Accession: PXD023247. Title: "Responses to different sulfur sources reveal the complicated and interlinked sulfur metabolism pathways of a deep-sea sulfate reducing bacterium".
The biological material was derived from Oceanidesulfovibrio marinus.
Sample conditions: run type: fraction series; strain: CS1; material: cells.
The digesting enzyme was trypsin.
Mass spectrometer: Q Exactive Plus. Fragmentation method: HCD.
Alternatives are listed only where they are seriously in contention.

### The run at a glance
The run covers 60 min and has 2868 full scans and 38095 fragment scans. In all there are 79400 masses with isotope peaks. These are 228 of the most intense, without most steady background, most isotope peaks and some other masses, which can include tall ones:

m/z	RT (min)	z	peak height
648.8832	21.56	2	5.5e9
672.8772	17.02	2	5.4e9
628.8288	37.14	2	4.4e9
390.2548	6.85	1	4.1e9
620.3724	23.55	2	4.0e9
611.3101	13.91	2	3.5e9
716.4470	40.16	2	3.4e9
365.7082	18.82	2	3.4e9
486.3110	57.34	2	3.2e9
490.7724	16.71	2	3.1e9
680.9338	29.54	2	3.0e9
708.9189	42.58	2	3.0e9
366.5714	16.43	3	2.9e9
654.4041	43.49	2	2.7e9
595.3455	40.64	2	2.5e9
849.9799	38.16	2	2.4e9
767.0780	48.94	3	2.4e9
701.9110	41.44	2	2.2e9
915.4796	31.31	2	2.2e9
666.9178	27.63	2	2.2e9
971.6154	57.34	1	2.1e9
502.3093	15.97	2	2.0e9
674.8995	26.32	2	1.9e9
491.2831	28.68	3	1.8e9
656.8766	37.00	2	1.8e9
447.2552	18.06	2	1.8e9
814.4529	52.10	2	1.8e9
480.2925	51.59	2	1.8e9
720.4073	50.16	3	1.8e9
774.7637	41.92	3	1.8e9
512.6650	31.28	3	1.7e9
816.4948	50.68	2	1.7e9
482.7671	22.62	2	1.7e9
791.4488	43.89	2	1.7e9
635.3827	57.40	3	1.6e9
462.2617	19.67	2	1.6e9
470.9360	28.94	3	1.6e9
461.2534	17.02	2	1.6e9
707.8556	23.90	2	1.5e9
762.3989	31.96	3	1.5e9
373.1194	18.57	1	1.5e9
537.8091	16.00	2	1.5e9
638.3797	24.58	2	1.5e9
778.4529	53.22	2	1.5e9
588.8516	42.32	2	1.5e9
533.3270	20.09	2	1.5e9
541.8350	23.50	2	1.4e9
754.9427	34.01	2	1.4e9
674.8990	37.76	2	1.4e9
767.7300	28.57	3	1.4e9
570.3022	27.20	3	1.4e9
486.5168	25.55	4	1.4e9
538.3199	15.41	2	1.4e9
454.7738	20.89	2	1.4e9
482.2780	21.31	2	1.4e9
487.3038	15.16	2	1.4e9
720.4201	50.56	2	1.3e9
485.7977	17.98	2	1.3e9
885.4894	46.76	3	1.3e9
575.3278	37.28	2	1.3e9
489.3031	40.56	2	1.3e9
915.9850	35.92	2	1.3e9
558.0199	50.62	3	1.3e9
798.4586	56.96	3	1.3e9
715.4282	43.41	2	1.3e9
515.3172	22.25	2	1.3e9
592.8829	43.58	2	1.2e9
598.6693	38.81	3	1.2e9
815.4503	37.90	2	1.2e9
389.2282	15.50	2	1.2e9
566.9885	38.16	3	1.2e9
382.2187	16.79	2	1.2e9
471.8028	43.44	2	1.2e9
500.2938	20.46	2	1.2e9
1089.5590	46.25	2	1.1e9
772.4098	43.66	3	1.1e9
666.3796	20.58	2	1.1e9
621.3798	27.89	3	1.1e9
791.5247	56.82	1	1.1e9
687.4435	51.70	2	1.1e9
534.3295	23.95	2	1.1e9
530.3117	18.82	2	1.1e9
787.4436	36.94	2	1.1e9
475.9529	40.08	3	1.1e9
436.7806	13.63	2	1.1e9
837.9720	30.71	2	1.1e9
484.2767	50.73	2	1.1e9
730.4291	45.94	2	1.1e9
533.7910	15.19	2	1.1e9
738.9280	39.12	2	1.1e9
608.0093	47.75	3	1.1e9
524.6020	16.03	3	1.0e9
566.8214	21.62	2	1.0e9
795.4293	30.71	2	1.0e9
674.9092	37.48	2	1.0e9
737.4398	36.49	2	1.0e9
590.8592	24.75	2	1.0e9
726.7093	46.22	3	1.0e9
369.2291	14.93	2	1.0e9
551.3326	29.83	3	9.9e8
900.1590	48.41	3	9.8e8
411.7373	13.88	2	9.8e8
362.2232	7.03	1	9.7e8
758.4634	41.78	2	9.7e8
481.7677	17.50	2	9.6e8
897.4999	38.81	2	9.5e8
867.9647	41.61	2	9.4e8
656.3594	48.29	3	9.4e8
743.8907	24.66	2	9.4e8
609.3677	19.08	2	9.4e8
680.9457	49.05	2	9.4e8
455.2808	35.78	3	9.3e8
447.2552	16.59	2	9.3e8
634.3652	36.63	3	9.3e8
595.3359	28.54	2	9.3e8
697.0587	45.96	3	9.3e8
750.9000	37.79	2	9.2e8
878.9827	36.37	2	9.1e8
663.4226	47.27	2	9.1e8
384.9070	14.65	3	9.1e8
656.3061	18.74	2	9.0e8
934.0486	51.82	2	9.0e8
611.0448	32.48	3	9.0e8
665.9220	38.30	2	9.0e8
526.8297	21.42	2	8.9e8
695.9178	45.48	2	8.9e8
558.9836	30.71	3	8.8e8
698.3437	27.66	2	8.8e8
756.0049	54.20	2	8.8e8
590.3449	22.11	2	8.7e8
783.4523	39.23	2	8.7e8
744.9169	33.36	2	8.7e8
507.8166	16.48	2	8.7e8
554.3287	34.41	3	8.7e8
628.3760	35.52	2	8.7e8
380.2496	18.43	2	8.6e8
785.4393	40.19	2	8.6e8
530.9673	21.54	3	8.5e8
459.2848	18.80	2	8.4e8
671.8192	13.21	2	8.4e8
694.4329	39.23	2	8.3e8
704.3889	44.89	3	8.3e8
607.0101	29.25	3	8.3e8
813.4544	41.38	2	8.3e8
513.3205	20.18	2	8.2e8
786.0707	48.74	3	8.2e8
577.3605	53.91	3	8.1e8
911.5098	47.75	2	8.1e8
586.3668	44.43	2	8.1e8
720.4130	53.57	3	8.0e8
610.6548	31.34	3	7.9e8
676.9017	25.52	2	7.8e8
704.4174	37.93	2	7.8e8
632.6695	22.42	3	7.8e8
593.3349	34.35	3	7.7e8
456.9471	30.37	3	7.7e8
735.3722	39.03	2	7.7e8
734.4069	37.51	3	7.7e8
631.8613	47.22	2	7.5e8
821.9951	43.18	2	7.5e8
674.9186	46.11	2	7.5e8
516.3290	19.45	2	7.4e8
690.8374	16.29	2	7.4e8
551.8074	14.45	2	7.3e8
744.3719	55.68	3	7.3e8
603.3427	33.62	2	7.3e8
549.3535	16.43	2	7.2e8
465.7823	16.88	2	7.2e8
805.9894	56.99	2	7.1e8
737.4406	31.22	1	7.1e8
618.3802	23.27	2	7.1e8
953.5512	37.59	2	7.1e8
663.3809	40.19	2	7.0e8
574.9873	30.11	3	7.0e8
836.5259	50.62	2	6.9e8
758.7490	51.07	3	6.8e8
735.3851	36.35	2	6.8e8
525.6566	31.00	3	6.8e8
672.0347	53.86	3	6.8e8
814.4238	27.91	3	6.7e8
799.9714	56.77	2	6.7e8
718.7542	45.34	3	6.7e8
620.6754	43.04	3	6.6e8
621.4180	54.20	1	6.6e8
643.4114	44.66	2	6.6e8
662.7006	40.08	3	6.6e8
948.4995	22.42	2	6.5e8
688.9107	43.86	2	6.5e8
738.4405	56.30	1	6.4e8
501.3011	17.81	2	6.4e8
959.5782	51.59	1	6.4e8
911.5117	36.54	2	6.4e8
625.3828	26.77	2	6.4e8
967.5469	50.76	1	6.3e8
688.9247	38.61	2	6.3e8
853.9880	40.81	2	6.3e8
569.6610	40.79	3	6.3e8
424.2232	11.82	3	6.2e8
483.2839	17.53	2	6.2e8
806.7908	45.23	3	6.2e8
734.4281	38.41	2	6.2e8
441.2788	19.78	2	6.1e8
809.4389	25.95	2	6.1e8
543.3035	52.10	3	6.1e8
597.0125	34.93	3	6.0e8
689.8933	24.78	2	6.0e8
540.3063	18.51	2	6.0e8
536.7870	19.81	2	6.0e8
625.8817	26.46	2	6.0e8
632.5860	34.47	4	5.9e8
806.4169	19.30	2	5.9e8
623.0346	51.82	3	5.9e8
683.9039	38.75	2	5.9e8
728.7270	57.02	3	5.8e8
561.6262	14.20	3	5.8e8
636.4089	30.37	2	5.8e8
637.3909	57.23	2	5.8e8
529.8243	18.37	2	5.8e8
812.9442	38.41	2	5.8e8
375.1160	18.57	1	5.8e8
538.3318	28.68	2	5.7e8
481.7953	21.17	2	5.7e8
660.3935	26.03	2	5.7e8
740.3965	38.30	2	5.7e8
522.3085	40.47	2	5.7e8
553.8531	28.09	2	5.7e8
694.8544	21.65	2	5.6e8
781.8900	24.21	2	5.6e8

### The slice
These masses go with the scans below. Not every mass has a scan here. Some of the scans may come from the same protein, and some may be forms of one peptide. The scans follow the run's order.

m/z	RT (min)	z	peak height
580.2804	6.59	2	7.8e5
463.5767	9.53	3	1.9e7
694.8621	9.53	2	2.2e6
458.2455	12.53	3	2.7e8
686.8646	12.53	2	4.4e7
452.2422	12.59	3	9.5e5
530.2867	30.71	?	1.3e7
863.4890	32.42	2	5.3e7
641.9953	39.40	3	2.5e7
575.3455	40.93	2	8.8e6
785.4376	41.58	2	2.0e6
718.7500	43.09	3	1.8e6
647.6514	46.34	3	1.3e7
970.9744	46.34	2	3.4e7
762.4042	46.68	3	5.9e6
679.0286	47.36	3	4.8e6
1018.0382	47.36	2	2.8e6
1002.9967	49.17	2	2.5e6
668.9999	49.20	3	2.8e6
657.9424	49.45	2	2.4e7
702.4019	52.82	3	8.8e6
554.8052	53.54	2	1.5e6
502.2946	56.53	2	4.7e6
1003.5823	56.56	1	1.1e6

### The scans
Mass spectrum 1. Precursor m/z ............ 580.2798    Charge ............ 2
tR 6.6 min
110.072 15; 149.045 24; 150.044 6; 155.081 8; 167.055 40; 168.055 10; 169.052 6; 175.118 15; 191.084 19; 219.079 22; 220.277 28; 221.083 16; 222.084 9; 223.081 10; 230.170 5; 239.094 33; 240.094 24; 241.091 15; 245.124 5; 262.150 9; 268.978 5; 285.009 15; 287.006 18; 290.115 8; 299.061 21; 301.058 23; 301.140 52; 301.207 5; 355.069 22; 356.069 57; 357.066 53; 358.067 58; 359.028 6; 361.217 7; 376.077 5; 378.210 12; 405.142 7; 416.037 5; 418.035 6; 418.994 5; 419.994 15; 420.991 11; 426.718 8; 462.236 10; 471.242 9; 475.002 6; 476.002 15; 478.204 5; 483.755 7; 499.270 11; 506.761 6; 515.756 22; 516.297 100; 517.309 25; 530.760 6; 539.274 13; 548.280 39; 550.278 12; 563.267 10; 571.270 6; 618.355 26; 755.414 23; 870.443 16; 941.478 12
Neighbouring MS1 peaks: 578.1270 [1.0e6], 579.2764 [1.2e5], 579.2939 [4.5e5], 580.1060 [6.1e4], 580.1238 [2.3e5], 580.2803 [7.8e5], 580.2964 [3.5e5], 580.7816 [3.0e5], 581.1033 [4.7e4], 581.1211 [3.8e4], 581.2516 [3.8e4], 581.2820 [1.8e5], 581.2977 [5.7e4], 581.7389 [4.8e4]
Peak annotations: 110.072: H immonium, 155.081: b2-64, 175.118: y1, 191.084: a2, 219.079: b2, 245.124: y2-17, 262.150: y2, 290.115: b3, 361.217: y3, 378.210: y7^2, 405.142: b4, 426.718: y8-18^2, 462.236: y9-18^2, 471.242: y9^2, 478.204: b5-64, 506.761: y10^2, 517.309: y5, 548.280: parent-64^2, 571.270: parent-18^2, 618.355: y6, 755.414: y7, 870.443: y8, 941.478: y9
Interpretation: M(ox)AADHTGVVSR (almost certain, 99%)

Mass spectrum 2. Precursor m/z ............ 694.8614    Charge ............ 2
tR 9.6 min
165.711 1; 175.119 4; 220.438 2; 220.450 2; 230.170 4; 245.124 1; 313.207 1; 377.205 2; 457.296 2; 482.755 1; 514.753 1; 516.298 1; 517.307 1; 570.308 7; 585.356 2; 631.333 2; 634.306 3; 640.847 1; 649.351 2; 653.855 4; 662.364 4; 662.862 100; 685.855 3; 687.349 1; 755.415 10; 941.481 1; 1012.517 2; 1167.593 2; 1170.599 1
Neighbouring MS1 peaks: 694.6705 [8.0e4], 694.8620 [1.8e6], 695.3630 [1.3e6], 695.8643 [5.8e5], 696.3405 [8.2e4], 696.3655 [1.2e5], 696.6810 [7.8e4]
Against scan 1, this peptide measures about 229.16 Da heavier. The peaks in common include scan 1's y1, y5, y7 and y9. Moved by the same mass: scan 1's b4 to 634.306.
Peak annotations: 175.119: y1, 230.170: whole tag, 245.124: y2-17, 377.205: b1, 514.753: b8^2, 517.307: y5, 570.308: b4-64, 634.306: b4, 662.862: parent-64^2, 685.855: parent-18^2, 755.415: y7, 941.481: y9, 1012.517: y10
Interpretation: (tmt)-M(ox)AADHTGVVSR (almost certain, 99%)

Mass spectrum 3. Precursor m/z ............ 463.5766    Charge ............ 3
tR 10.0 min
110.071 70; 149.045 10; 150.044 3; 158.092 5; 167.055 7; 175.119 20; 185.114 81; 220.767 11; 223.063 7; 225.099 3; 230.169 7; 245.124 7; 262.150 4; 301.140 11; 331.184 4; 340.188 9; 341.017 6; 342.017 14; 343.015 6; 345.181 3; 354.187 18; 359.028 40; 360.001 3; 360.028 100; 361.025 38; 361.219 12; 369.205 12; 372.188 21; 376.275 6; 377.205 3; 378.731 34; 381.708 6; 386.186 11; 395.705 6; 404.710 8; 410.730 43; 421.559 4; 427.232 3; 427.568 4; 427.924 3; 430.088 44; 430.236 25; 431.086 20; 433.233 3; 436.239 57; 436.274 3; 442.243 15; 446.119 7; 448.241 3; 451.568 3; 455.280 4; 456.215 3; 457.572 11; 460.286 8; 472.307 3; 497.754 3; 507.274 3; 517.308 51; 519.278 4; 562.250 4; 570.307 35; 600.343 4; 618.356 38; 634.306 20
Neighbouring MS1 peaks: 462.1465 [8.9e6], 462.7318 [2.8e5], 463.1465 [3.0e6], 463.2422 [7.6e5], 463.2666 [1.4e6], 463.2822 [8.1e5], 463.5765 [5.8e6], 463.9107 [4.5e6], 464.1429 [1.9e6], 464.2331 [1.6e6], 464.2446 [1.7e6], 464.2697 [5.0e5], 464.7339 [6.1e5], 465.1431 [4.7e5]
The same neutral mass as scan 2, at another charge and at about the same time. Shared peaks include scan 2's b1, b4, y1 and y5.
Peak annotations: 110.071: H immonium, 158.092: y1-17, 175.119: y1, 230.169: whole tag, 245.124: y2-17, 262.150: y2, 361.219: y3, 369.205: y7-18^2, 377.205: b1, 386.186: b5^2, 442.243: parent-64^3, 448.241: b2, 455.280: b3-64, 456.215: b7-18^2, 457.572: parent-18^3, 460.286: y4, 497.754: y10-18^2, 517.308: y5, 519.278: b3, 570.307: b4-64, 600.343: y6-18, 618.356: y6, 634.306: b4
Interpretation: (tmt)-M(ox)AADHTGVVSR (almost certain, 99%)

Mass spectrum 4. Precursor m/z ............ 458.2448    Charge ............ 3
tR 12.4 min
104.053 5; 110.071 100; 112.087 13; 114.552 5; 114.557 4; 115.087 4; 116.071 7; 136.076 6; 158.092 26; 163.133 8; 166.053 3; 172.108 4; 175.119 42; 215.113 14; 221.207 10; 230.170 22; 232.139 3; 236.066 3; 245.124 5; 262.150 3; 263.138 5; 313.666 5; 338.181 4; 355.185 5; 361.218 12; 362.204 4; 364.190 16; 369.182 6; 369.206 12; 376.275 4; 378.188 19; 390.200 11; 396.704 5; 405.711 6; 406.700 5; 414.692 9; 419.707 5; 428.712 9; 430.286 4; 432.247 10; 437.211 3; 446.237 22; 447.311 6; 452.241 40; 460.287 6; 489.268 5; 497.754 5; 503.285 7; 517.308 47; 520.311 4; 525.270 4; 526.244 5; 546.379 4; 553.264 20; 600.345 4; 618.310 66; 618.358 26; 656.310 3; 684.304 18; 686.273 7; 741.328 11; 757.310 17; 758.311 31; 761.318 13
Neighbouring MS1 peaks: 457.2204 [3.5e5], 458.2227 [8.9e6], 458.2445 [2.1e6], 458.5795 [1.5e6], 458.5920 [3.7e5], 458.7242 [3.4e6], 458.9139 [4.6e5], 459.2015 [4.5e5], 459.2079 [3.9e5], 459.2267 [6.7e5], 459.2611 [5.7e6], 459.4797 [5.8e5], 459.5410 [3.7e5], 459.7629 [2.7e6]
Relative to scan 3, this peptide measures about 16.00 Da lighter. Shared peaks include scan 3's y1, y2, y3, y4, y5 and y6. Shifted by that mass, divided by the ion's charge: that scan's b2 to 432.247, b3 to 503.285, b4 to 618.310, b5^2 to 378.188.
Peak annotations: 104.053: M immonium, 110.071: H immonium, 112.087: R-17 immonium, 158.092: y1-17, 172.108: y3-18^2, 175.119: y1, 230.170: whole tag, 245.124: y2-17, 262.150: y2, 361.218: y3, 369.182: b5-18^2, 369.206: y7-18^2, 378.188: b5^2, 419.707: b6-18^2, 428.712: b6^2, 432.247: b2, 452.241: parent-18^3, 460.287: y4, 497.754: b8-18^2, 503.285: b3, 517.308: y5, 600.345: y6-18, 618.310: b4, 618.358: y6
Interpretation: (tmt)-MAADHTGVVSR (almost certain, 99%)

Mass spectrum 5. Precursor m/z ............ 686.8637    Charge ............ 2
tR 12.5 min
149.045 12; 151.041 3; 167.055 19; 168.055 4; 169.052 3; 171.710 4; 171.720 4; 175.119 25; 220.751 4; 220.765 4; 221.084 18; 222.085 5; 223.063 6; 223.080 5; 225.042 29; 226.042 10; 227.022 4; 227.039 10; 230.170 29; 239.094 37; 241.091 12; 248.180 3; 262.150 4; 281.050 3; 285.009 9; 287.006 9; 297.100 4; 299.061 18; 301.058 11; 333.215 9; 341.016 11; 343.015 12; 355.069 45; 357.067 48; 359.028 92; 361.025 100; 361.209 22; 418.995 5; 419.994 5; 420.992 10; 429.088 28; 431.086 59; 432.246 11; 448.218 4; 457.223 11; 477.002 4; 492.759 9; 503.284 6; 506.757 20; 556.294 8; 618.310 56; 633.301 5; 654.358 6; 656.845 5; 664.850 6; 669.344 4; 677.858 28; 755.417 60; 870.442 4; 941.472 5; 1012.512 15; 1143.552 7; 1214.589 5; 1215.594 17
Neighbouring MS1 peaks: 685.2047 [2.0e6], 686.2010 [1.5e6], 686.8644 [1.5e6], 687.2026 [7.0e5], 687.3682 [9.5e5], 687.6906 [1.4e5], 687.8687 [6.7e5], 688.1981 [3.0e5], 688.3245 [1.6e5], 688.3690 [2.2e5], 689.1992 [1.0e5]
The same neutral mass as scan 4, in a different charge state and at about the same time. Recurring here: that scan's b2, b3, b4, y1 and y2.
Peak annotations: 175.119: y1, 230.170: whole tag, 262.150: y2, 333.215: a1, 361.209: b1, 432.246: b2, 448.218: b7-18^2, 457.223: b7^2, 503.284: b3, 506.757: b8^2, 556.294: b9^2, 618.310: b4, 677.858: parent-18^2, 755.417: y7, 870.442: y8, 941.472: y9, 1012.512: b8
Interpretation: (tmt)-MAADHTGVVSR (almost certain, 99%)

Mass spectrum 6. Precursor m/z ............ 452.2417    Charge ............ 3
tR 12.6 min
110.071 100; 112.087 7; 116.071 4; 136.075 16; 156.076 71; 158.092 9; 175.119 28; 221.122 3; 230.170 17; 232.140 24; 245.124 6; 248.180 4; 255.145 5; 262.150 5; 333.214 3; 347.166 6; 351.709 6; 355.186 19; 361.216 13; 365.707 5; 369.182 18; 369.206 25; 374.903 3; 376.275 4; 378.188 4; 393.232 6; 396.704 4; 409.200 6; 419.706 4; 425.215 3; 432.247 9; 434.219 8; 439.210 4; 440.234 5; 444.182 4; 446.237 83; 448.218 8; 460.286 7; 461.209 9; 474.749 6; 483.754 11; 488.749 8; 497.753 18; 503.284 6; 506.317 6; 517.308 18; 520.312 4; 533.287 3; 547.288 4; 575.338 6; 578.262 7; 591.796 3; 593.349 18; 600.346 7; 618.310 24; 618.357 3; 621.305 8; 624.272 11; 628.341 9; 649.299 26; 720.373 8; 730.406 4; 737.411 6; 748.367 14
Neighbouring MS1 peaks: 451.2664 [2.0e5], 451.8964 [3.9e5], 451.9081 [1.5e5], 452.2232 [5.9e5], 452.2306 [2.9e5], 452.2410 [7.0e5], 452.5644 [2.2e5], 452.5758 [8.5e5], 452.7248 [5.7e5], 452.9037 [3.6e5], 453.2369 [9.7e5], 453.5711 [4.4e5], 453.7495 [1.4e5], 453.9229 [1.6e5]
Compared with scan 4, this peptide measures about 18.01 Da lighter. The peaks in common include that scan's b2, b3, b4, b5^2, y1, y2, y4 and y5. Moved by the same mass, divided by the ion's charge: scan 4's b6^2 to 419.706, y6 to 600.346.
Peak annotations: 110.071: H immonium, 112.087: R-17 immonium, 158.092: y1-17, 175.119: y1, 230.170: whole tag, 245.124: y2-17, 262.150: y2, 333.214: a1, 369.182: b5-18^2, 369.206: y7^2, 378.188: b5^2, 419.706: b6^2, 432.247: b2, 439.210: b7-18^2, 446.237: parent-18^3, 448.218: b7^2, 460.286: y4, 488.749: b8-18^2, 497.753: b8^2, 503.284: b3, 517.308: y5, 547.288: b9^2, 600.346: y6, 618.310: b4, 720.373: y7-17, 737.411: y7
Interpretation: (tmt)-MAADHT(-h2o)GVVSR (highly likely, 85%)

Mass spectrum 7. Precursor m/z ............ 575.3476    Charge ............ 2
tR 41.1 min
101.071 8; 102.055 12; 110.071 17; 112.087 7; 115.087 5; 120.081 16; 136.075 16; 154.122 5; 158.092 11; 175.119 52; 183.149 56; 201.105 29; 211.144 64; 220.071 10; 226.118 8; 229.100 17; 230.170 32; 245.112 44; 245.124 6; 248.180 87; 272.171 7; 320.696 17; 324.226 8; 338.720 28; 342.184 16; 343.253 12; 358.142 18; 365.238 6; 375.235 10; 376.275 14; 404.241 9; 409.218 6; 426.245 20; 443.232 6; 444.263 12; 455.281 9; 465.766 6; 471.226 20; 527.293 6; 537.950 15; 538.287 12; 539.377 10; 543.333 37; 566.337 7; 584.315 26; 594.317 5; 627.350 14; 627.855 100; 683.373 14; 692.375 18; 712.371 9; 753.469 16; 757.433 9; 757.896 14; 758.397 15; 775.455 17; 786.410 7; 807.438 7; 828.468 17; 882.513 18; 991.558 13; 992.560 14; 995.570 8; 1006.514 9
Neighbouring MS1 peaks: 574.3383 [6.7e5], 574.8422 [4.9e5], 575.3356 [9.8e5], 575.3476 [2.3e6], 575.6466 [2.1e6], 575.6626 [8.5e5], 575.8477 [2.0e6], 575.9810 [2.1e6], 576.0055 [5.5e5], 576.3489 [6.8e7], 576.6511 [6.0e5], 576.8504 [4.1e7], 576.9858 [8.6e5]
Peak annotations: 102.055: E immonium, 112.087: R-17 immonium, 120.081: F immonium, 158.092: y1-17, 175.119: y1, 230.170: whole tag, 245.124: y2-17, 343.253: b1, 375.235: y3, 566.337: parent-18^2, 775.455: b5, 807.438: y7
Interpretation: (tmt)-LVGFEISR (highly likely, 90%)

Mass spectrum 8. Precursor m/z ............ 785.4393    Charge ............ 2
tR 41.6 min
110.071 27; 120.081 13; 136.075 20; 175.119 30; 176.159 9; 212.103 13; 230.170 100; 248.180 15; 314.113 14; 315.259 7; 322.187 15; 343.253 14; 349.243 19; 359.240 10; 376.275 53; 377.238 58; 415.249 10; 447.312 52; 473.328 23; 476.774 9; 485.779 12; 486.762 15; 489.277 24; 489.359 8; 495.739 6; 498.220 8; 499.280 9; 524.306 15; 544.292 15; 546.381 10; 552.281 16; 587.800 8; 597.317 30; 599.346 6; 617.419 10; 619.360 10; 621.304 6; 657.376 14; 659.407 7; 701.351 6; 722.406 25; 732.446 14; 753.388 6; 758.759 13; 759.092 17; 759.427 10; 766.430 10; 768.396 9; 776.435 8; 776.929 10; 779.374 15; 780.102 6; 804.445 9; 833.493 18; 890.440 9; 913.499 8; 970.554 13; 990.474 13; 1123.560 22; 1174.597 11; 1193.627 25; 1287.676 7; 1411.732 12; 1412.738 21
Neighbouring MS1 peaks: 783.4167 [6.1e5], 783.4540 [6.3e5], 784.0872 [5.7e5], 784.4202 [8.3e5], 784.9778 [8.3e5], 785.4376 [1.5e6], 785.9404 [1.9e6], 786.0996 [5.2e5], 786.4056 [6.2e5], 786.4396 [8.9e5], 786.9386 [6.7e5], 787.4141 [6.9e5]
Peak annotations: 120.081: F immonium, 175.119: y1, 230.170: whole tag, 349.243: a1, 377.238: b1, 489.277: y4, 597.317: y11^2, 701.351: y6, 1193.627: y11
Interpretation: (tmt)-FPPNLAPDISNR (highly likely, 90%)

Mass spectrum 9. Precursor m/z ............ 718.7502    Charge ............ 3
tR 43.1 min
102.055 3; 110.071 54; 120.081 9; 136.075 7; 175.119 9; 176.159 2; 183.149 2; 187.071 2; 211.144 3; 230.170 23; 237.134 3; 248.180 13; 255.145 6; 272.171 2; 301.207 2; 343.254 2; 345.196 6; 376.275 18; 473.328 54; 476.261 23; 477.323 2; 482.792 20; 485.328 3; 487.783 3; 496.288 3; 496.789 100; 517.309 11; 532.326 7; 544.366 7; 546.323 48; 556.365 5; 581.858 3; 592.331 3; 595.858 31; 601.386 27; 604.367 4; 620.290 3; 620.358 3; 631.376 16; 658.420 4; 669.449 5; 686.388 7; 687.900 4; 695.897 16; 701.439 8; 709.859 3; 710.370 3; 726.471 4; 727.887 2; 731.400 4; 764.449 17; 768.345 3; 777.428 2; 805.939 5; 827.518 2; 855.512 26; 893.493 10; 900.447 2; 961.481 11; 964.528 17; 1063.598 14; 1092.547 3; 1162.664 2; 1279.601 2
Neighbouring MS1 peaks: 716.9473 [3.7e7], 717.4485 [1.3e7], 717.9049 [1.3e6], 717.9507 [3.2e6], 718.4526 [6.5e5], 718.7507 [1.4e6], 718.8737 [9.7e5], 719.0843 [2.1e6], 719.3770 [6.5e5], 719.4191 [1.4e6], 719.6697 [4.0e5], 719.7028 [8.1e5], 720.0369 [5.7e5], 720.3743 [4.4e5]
Peak annotations: 102.055: E immonium, 110.071: H immonium, 136.075: Y immonium, 187.071: int GE, 230.170: whole tag, 237.134: int HV, 301.207: b1, 376.275: y1, 473.328: y2, 485.328: b3, 487.783: b8-18^2, 496.789: b8^2, 544.366: y3, 546.323: b9^2, 556.365: b4, 595.858: b10^2, 601.386: y4, 631.376: b11^2, 669.449: b5, 695.897: b12^2, 726.471: b6, 764.449: y5, 777.428: b13^2, 805.939: b14^2, 827.518: a7, 855.512: b7, 893.493: y6, 964.528: y7, 1063.598: y8, 1162.664: y9
Interpretation: (tmt)-AAIALGEHVVAEYGAPK(tmt) (almost certain, 99%)

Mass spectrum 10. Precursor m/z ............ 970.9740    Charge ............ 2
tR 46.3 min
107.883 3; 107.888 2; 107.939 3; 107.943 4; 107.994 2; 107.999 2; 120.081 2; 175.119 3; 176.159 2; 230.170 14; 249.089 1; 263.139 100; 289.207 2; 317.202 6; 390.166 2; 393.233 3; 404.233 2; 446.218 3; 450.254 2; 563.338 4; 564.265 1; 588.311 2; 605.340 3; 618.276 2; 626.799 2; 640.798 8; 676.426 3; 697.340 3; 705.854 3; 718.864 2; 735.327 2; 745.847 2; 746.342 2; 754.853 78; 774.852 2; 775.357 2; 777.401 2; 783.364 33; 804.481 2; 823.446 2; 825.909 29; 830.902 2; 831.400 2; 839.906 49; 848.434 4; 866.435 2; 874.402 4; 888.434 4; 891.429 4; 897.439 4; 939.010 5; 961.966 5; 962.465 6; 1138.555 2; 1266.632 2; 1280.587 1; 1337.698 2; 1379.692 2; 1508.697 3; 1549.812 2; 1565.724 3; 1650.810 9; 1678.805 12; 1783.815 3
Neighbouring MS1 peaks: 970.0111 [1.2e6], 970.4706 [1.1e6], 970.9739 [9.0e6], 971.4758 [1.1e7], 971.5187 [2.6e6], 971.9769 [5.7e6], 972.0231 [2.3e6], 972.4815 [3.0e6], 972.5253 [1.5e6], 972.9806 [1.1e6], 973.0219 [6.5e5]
Peak annotations: 120.081: F immonium, 230.170: whole tag, 263.139: y2, 289.207: a1, 317.202: b1, 390.166: int PYE, 404.233: b2, 564.265: b3, 618.276: int PYELD, 640.798: b9^2, 697.340: b10^2, 735.327: b5, 745.847: b11-18^2, 746.342: b11-17^2, 754.853: b11^2, 774.852: b12-17^2, 775.357: b12-17^2 iso1, 783.364: b12^2, 830.902: b13-18^2, 831.400: b13-17^2, 839.906: b13^2, 874.402: b6-17, 888.434: b14^2, 891.429: b6, 961.966: parent-18^2, 962.465: parent-17^2, 1280.587: b9, 1508.697: b11, 1565.724: b12, 1650.810: a13, 1678.805: b13
Interpretation: (tmt)-SSC(cam)GNRPYELDGLPF (almost certain, 99%)

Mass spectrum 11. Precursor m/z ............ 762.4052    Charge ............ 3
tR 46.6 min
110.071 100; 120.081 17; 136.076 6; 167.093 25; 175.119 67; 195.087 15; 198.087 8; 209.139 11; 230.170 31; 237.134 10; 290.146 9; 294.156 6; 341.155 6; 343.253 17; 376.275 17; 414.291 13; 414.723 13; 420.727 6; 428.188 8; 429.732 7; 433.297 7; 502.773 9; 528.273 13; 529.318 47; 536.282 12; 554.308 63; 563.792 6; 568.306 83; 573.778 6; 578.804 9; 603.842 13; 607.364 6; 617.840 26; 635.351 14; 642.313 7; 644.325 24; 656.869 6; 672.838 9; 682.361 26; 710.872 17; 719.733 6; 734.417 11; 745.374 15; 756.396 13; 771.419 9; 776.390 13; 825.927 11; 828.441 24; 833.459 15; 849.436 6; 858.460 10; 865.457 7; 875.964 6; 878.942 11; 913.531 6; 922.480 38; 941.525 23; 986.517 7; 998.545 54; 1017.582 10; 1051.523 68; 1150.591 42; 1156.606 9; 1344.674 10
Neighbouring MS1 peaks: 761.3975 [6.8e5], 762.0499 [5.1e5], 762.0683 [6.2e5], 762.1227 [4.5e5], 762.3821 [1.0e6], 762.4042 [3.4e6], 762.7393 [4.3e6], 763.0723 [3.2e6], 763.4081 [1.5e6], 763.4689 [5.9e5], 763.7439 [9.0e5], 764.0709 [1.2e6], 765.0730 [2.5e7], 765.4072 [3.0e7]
Peak annotations: 110.071: H immonium, 120.081: F immonium, 167.093: int GH-28, 175.119: y1, 195.087: int GH, 209.139: int HV-28, 230.170: whole tag, 237.134: int HV, 290.146: y2, 294.156: int GHV, 343.253: b1, 414.291: b2, 529.318: b3, 536.282: y4, 568.306: b10^2, 617.840: b11^2, 635.351: y5, 644.325: y11^2, 672.838: y12^2, 682.361: b12^2, 710.872: b13^2, 734.417: y6, 756.396: parent-18^3, 771.419: b6, 776.390: b14^2, 825.927: b15^2, 828.441: b7, 865.457: y7, 878.942: y17^2, 913.531: a8, 922.480: y8, 941.525: b8, 998.545: b9, 1051.523: y9, 1150.591: y10, 1344.674: y12
Interpretation: (tmt)-LAN(deam)GGQGLGHVEGMVVFVDR (almost certain, 99%)

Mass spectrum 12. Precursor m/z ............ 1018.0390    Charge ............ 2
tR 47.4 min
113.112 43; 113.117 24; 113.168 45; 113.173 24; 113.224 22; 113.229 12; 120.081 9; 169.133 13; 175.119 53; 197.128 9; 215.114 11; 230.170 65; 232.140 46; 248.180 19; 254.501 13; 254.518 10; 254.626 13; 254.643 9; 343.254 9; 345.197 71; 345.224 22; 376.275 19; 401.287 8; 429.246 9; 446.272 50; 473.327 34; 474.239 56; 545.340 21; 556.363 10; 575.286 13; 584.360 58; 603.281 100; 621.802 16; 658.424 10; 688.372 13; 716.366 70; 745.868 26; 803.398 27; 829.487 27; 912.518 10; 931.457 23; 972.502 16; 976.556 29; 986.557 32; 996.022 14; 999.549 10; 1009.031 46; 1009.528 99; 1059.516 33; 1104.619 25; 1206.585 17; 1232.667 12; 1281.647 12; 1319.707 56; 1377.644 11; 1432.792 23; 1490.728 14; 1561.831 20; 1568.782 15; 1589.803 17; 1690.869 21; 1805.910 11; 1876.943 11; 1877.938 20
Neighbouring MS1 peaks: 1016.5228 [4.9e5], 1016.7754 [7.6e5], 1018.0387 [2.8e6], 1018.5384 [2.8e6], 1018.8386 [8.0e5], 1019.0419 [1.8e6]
Peak annotations: 120.081: F immonium, 175.119: y1, 215.114: y2-17, 230.170: whole tag, 232.140: y2, 345.197: b1, 345.224: y3, 429.246: y4-17, 446.272: y4, 474.239: b2, 545.340: y5, 575.286: a3, 603.281: b3, 658.424: y6, 688.372: a4, 716.366: b4, 803.398: b5, 829.487: y8, 931.457: b6, 976.556: y9, 1009.031: parent-18^2, 1009.528: parent-17^2, 1059.516: b7, 1104.619: y10, 1206.585: b8, 1232.667: y11, 1319.707: y12, 1377.644: b10, 1432.792: y13, 1490.728: b11, 1561.831: y14, 1589.803: b12
Interpretation: (tmt)-DEEISQQFGNLVTLGR (almost certain, 99%)

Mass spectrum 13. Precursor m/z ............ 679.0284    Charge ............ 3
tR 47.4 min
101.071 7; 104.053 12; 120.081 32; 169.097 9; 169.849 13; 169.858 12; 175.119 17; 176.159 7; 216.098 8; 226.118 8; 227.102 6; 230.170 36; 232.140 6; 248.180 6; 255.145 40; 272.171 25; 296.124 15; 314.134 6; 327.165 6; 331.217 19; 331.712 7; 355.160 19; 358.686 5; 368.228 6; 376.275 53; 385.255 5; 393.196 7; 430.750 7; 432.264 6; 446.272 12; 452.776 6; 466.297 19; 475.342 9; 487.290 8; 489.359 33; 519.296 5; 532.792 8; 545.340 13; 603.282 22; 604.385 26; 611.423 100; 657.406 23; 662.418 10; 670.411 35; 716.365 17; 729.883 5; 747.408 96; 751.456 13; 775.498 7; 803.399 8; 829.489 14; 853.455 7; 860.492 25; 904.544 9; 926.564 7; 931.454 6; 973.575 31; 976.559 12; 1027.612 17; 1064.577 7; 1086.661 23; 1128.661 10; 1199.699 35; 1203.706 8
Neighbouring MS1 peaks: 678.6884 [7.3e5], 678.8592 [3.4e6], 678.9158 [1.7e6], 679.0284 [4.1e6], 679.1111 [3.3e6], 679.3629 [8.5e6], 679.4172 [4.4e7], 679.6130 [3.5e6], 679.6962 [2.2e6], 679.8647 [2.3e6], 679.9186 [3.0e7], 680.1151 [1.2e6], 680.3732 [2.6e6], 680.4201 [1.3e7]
The same neutral mass as scan 12, in a different charge state and at about the same time. The peaks in common include that scan's b5, b6, y1, y2, y4, y5, y8 and y9.
Peak annotations: 101.071: Q immonium, 120.081: F immonium, 175.119: y1, 230.170: whole tag, 232.140: y2, 446.272: y4, 545.340: y5, 603.282: b3, 716.365: b4, 803.399: b5, 829.489: y8, 931.454: b6, 976.559: y9
Interpretation: (tmt)-DEEISQQFGNLVTLGR (highly likely, 90%)
Apparently also in the isolation window: (tmt)-TTSLDILLPR (2+), giving 272.171: y2, 385.255: y3, 432.264: b2, 519.296: b3, 611.423: y5, 747.408: b5, 860.492: b6, 926.564: y8, 973.575: b7, 1027.612: y9, 1086.661: b8

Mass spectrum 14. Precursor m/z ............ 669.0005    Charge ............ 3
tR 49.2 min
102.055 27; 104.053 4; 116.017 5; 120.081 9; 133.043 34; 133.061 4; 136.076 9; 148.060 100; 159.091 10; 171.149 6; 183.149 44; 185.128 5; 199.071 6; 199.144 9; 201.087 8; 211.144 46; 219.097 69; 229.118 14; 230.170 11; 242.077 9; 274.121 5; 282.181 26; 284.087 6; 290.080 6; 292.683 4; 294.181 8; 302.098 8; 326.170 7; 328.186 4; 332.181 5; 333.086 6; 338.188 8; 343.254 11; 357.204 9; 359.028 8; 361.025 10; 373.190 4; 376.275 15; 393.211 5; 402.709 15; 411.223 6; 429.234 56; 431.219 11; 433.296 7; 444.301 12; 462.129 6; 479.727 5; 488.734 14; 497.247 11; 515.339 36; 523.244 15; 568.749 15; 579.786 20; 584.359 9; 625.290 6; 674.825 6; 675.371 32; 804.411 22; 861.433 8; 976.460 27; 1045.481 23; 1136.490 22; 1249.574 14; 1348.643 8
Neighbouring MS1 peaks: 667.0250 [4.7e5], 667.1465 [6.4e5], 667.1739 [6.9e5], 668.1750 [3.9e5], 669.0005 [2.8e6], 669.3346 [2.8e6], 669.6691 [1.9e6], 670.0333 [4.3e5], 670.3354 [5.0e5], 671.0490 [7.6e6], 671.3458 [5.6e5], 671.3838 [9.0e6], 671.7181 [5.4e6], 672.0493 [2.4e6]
Peak annotations: 102.055: E immonium, 133.043: C(cam) immonium, 148.060: y1, 171.149: int VV-28, 183.149: int PL-28, 185.128: int LA, 199.144: int VV, 201.087: y2-18, 211.144: int PL, 219.097: y2, 229.118: int VE, 230.170: whole tag, 274.121: int C(cam)L, 282.181: int PLA, 284.087: int EGD-18, 290.080: int C(cam)E, 302.098: int EGD, 326.170: int VEP, 328.186: int VVE, 332.181: y3, 333.086: int GDC(cam), 343.254: b1, 373.190: int C(cam)LV, 411.223: y4-18, 429.234: y4, 444.301: b2, 462.129: int C(cam)EGD, 515.339: b3, 675.371: b4, 804.411: b5, 861.433: b6, 976.460: b7, 1136.490: b8, 1249.574: b9, 1348.643: b10
Interpretation: (tmt)-ITAC(cam)EGDC(cam)LVVEPLAE (almost certain, 99%)

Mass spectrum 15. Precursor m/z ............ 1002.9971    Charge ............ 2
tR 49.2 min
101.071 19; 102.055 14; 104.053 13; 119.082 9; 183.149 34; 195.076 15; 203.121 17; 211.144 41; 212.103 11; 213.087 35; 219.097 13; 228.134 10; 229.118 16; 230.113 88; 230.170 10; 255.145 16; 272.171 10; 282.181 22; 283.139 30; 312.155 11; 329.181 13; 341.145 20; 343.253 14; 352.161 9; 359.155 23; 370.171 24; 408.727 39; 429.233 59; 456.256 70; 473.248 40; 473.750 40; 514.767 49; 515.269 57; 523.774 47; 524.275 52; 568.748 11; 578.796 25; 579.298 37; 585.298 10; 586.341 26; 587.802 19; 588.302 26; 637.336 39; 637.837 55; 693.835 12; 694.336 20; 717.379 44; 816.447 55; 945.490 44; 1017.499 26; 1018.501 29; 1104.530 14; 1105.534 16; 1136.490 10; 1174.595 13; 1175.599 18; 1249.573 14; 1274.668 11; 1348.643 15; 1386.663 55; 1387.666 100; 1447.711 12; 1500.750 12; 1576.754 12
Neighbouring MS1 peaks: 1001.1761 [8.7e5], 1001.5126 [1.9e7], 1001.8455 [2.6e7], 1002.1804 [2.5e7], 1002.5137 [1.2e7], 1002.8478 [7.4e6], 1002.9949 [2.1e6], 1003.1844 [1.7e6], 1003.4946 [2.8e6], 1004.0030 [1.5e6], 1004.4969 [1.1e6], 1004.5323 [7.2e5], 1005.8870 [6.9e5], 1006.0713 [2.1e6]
Same neutral mass as scan 14, in a different charge state and at about the same time. Recurring here: that scan's b1, b8, b9, b10, y2 and y4.
Peak annotations: 102.055: E immonium, 219.097: y2, 230.170: whole tag, 343.253: b1, 429.233: y4, 1136.490: b8, 1249.573: b9, 1348.643: b10, 1447.711: b11, 1576.754: b12
Interpretation: (tmt)-ITAC(cam)EGDC(cam)LVVEPLAE (highly likely, 90%)
Apparently also in the isolation window: (tmt)-IAGDMVETQVMVLPGQSPATYEPSPR (3+), giving 272.171: y2, 456.256: y4, 585.298: y5, 586.341: b4, 717.379: b5, 816.447: b6, 945.490: b7, 1017.499: y9, 1104.530: y10, 1174.595: b9, 1386.663: y13

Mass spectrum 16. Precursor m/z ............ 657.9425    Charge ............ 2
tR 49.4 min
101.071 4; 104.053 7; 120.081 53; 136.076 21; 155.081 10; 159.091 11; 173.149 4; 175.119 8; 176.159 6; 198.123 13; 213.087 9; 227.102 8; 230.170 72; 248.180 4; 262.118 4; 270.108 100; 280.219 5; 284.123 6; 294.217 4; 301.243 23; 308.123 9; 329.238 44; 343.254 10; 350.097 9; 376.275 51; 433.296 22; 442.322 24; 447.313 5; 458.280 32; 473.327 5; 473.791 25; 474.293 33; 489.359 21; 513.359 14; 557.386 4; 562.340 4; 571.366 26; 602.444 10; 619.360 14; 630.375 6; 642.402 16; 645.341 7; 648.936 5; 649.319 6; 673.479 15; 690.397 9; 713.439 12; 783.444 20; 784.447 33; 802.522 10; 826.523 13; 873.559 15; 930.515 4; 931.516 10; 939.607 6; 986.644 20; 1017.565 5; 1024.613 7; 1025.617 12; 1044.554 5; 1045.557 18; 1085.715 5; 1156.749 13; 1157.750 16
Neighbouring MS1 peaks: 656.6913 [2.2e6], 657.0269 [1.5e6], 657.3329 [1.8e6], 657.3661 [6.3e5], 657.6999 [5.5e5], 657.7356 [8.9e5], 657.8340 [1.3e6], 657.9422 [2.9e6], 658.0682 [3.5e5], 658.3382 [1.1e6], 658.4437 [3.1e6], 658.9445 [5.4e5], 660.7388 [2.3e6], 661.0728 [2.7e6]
Peak annotations: 230.170: whole tag, 301.243: a1, 329.238: b1, 376.275: y1, 442.322: b2, 489.359: y2, 513.359: b3, 602.444: y3, 642.402: b4, 648.936: parent-18^2, 673.479: y4, 713.439: b5, 802.522: y5, 826.523: b6, 873.559: y6, 939.607: b7, 986.644: y7
Interpretation: (tmt)-VLAEALLK(tmt) (almost certain, 99%)

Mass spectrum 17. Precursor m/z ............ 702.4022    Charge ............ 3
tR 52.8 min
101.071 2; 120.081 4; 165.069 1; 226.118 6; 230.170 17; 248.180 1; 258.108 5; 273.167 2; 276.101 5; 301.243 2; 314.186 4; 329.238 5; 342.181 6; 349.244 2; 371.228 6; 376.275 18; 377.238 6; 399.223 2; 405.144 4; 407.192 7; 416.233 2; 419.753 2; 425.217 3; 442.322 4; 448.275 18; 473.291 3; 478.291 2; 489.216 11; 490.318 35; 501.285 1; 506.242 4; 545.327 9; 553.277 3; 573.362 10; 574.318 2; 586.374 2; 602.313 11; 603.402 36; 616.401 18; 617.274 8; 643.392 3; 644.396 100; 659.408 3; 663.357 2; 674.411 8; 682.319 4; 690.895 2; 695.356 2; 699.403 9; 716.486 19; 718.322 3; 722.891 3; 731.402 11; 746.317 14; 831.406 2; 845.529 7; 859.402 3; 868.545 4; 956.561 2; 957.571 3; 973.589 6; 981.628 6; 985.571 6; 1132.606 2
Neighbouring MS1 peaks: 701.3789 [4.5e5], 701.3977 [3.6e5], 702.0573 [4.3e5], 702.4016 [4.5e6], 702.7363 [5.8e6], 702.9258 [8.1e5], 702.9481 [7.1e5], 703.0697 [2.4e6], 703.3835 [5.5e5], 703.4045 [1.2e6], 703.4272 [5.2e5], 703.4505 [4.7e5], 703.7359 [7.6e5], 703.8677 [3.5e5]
Peak annotations: 101.071: Q immonium, 120.081: F immonium, 230.170: whole tag, 258.108: int QE, 276.101: int M(ox)Q, 342.181: int PPF, 349.244: a1, 376.275: y1, 377.238: b1, 405.144: int M(ox)QE, 448.275: b2, 473.291: y2-17, 478.291: y6-18^2, 489.216: int PPFM(ox), 490.318: y2, 545.327: b3, 586.374: y3-17, 603.402: y3, 616.401: a4, 617.274: int PPFM(ox)Q, 644.396: b4, 699.403: y10-64^2, 716.486: y4, 722.891: y10-17^2, 731.402: y10^2, 746.317: int PPFM(ox)QE, 845.529: y5, 956.561: y6-17, 957.571: a7, 973.589: y6, 985.571: b7, 1132.606: b8
Interpretation: (tmt)-FAPVPPFM(ox)QEILNK(tmt) (almost certain, 99%)

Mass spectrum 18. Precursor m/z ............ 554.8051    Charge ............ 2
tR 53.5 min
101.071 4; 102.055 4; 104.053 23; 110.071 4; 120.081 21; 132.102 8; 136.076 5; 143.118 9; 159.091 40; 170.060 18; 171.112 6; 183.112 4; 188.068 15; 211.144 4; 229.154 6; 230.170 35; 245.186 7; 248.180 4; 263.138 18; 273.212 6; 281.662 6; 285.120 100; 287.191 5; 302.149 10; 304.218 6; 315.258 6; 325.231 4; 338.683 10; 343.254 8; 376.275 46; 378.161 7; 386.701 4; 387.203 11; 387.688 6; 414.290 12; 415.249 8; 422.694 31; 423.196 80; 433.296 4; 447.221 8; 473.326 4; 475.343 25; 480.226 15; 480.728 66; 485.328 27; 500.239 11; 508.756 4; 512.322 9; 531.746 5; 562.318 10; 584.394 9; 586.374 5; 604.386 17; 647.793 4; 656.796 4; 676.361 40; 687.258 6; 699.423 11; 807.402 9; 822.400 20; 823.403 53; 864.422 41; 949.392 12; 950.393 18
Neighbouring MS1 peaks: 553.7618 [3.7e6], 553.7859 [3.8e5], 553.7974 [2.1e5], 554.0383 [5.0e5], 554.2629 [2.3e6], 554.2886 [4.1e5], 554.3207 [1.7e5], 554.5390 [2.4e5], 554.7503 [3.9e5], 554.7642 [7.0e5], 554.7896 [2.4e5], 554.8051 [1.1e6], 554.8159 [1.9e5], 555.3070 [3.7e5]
Peak annotations: 104.053: M immonium, 120.081: F immonium, 132.102: y1, 230.170: whole tag, 245.186: y2, 415.249: b2, 562.318: b3, 676.361: b4, 807.402: b5, 864.422: b6
Interpretation: (tmt)-NAFNMGLL (more likely than not, 80%)

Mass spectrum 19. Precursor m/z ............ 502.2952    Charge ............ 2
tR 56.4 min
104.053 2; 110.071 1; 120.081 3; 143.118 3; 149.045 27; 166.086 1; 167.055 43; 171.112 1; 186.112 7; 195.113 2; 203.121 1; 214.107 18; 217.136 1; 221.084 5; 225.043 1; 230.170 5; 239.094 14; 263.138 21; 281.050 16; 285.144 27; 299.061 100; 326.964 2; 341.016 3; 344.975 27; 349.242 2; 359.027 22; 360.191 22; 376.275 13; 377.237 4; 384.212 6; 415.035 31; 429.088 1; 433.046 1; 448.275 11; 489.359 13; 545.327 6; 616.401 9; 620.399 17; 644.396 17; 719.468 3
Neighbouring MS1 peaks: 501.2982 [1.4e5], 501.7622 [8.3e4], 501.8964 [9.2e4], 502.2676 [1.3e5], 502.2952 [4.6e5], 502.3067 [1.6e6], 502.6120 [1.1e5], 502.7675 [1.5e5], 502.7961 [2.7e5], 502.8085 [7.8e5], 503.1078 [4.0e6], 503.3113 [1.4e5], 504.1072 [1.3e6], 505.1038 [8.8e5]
Against scan 17, this peptide measures about 1101.61 Da lighter. The peaks in common include that scan's b1, b2, b3 and b4.
Peak annotations: 120.081: F immonium, 166.086: y1, 230.170: whole tag, 263.138: y2, 349.242: a1, 360.191: y3, 377.237: b1, 448.275: b2, 545.327: b3, 616.401: a4, 644.396: b4
Interpretation: (tmt)-FAPVPPF (almost certain, 99%)

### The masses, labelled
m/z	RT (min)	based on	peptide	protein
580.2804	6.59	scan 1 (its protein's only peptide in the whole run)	M(ox)AADHTGVVSR	Alkyl hydroperoxide reductase C (A0A6P1ZEE0) (rests on one peptide)
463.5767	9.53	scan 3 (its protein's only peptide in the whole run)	(tmt)-M(ox)AADHTGVVSR	Alkyl hydroperoxide reductase C (A0A6P1ZEE0) (rests on one peptide)
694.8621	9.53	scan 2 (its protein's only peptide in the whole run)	(tmt)-M(ox)AADHTGVVSR	Alkyl hydroperoxide reductase C (A0A6P1ZEE0) (rests on one peptide)
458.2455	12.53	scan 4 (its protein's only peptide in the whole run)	(tmt)-MAADHTGVVSR	Alkyl hydroperoxide reductase C (A0A6P1ZEE0) (rests on one peptide)
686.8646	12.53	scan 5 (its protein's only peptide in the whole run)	(tmt)-MAADHTGVVSR	Alkyl hydroperoxide reductase C (A0A6P1ZEE0) (rests on one peptide)
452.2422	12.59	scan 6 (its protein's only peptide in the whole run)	(tmt)-MAADHT(-h2o)GVVSR	Alkyl hydroperoxide reductase C (A0A6P1ZEE0) (rests on one peptide)
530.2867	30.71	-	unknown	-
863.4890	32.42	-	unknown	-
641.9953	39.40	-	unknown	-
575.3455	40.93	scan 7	(tmt)-LVGFEISR	rlmD
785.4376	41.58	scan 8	(tmt)-FPPNLAPDISNR	Methyltransferase domain-containing protein (A0ABX6NGP2)
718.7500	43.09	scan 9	(tmt)-AAIALGEHVVAEYGAPK(tmt)	rlmD
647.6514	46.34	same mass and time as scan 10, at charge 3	(tmt)-SSC(cam)GNRPYELDGLPF	Methyltransferase domain-containing protein (A0ABX6NGP2)
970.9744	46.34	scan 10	(tmt)-SSC(cam)GNRPYELDGLPF	Methyltransferase domain-containing protein (A0ABX6NGP2)
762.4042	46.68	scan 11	(tmt)-LAN(deam)GGQGLGHVEGMVVFVDR	rlmD
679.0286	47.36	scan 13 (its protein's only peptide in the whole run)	(tmt)-DEEISQQFGNLVTLGR	Cyclophilin-like domain-containing protein (A0ABX6NCA6) (rests on one peptide)
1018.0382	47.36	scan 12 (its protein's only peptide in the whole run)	(tmt)-DEEISQQFGNLVTLGR	Cyclophilin-like domain-containing protein (A0ABX6NCA6) (rests on one peptide)
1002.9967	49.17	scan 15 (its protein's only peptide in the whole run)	(tmt)-ITAC(cam)EGDC(cam)LVVEPLAE	NfeD-like C-terminal domain-containing protein (A0ABX6NHD8) (rests on one peptide)
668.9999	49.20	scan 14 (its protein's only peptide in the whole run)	(tmt)-ITAC(cam)EGDC(cam)LVVEPLAE	NfeD-like C-terminal domain-containing protein (A0ABX6NHD8) (rests on one peptide)
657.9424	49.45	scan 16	(tmt)-VLAEALLK(tmt)	rlmD
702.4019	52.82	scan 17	(tmt)-FAPVPPFM(ox)QEILNK(tmt)	leuD
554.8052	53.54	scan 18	(tmt)-NAFNMGLL (uncertain)	leuD, if the peptide is right
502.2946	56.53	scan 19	(tmt)-FAPVPPF	leuD
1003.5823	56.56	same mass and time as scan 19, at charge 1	(tmt)-FAPVPPF	leuD

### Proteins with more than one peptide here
- Scans 7, 9, 11 and 16: 4 peptides of 23S rRNA (Uracil(1939)-C(5))-methyltransferase RlmD (rlmD, A0ABX6NH68). These scans cover residues 25-44, 236-243, 260-276 and 346-353 of its 472 residues.
- Scans 8 and 10: 2 peptides of Methyltransferase domain-containing protein (E8L03_13070, A0ABX6NGP2). These scans cover residues 183-194 and 234-248 of its 258 residues.
- Scans 17 and 19: 2 peptides of 3-isopropylmalate dehydratase small subunit (leuD, A0A6P1ZJS0). These scans cover residues 140-153 of its 169 residues. Scan 18 may belong here too.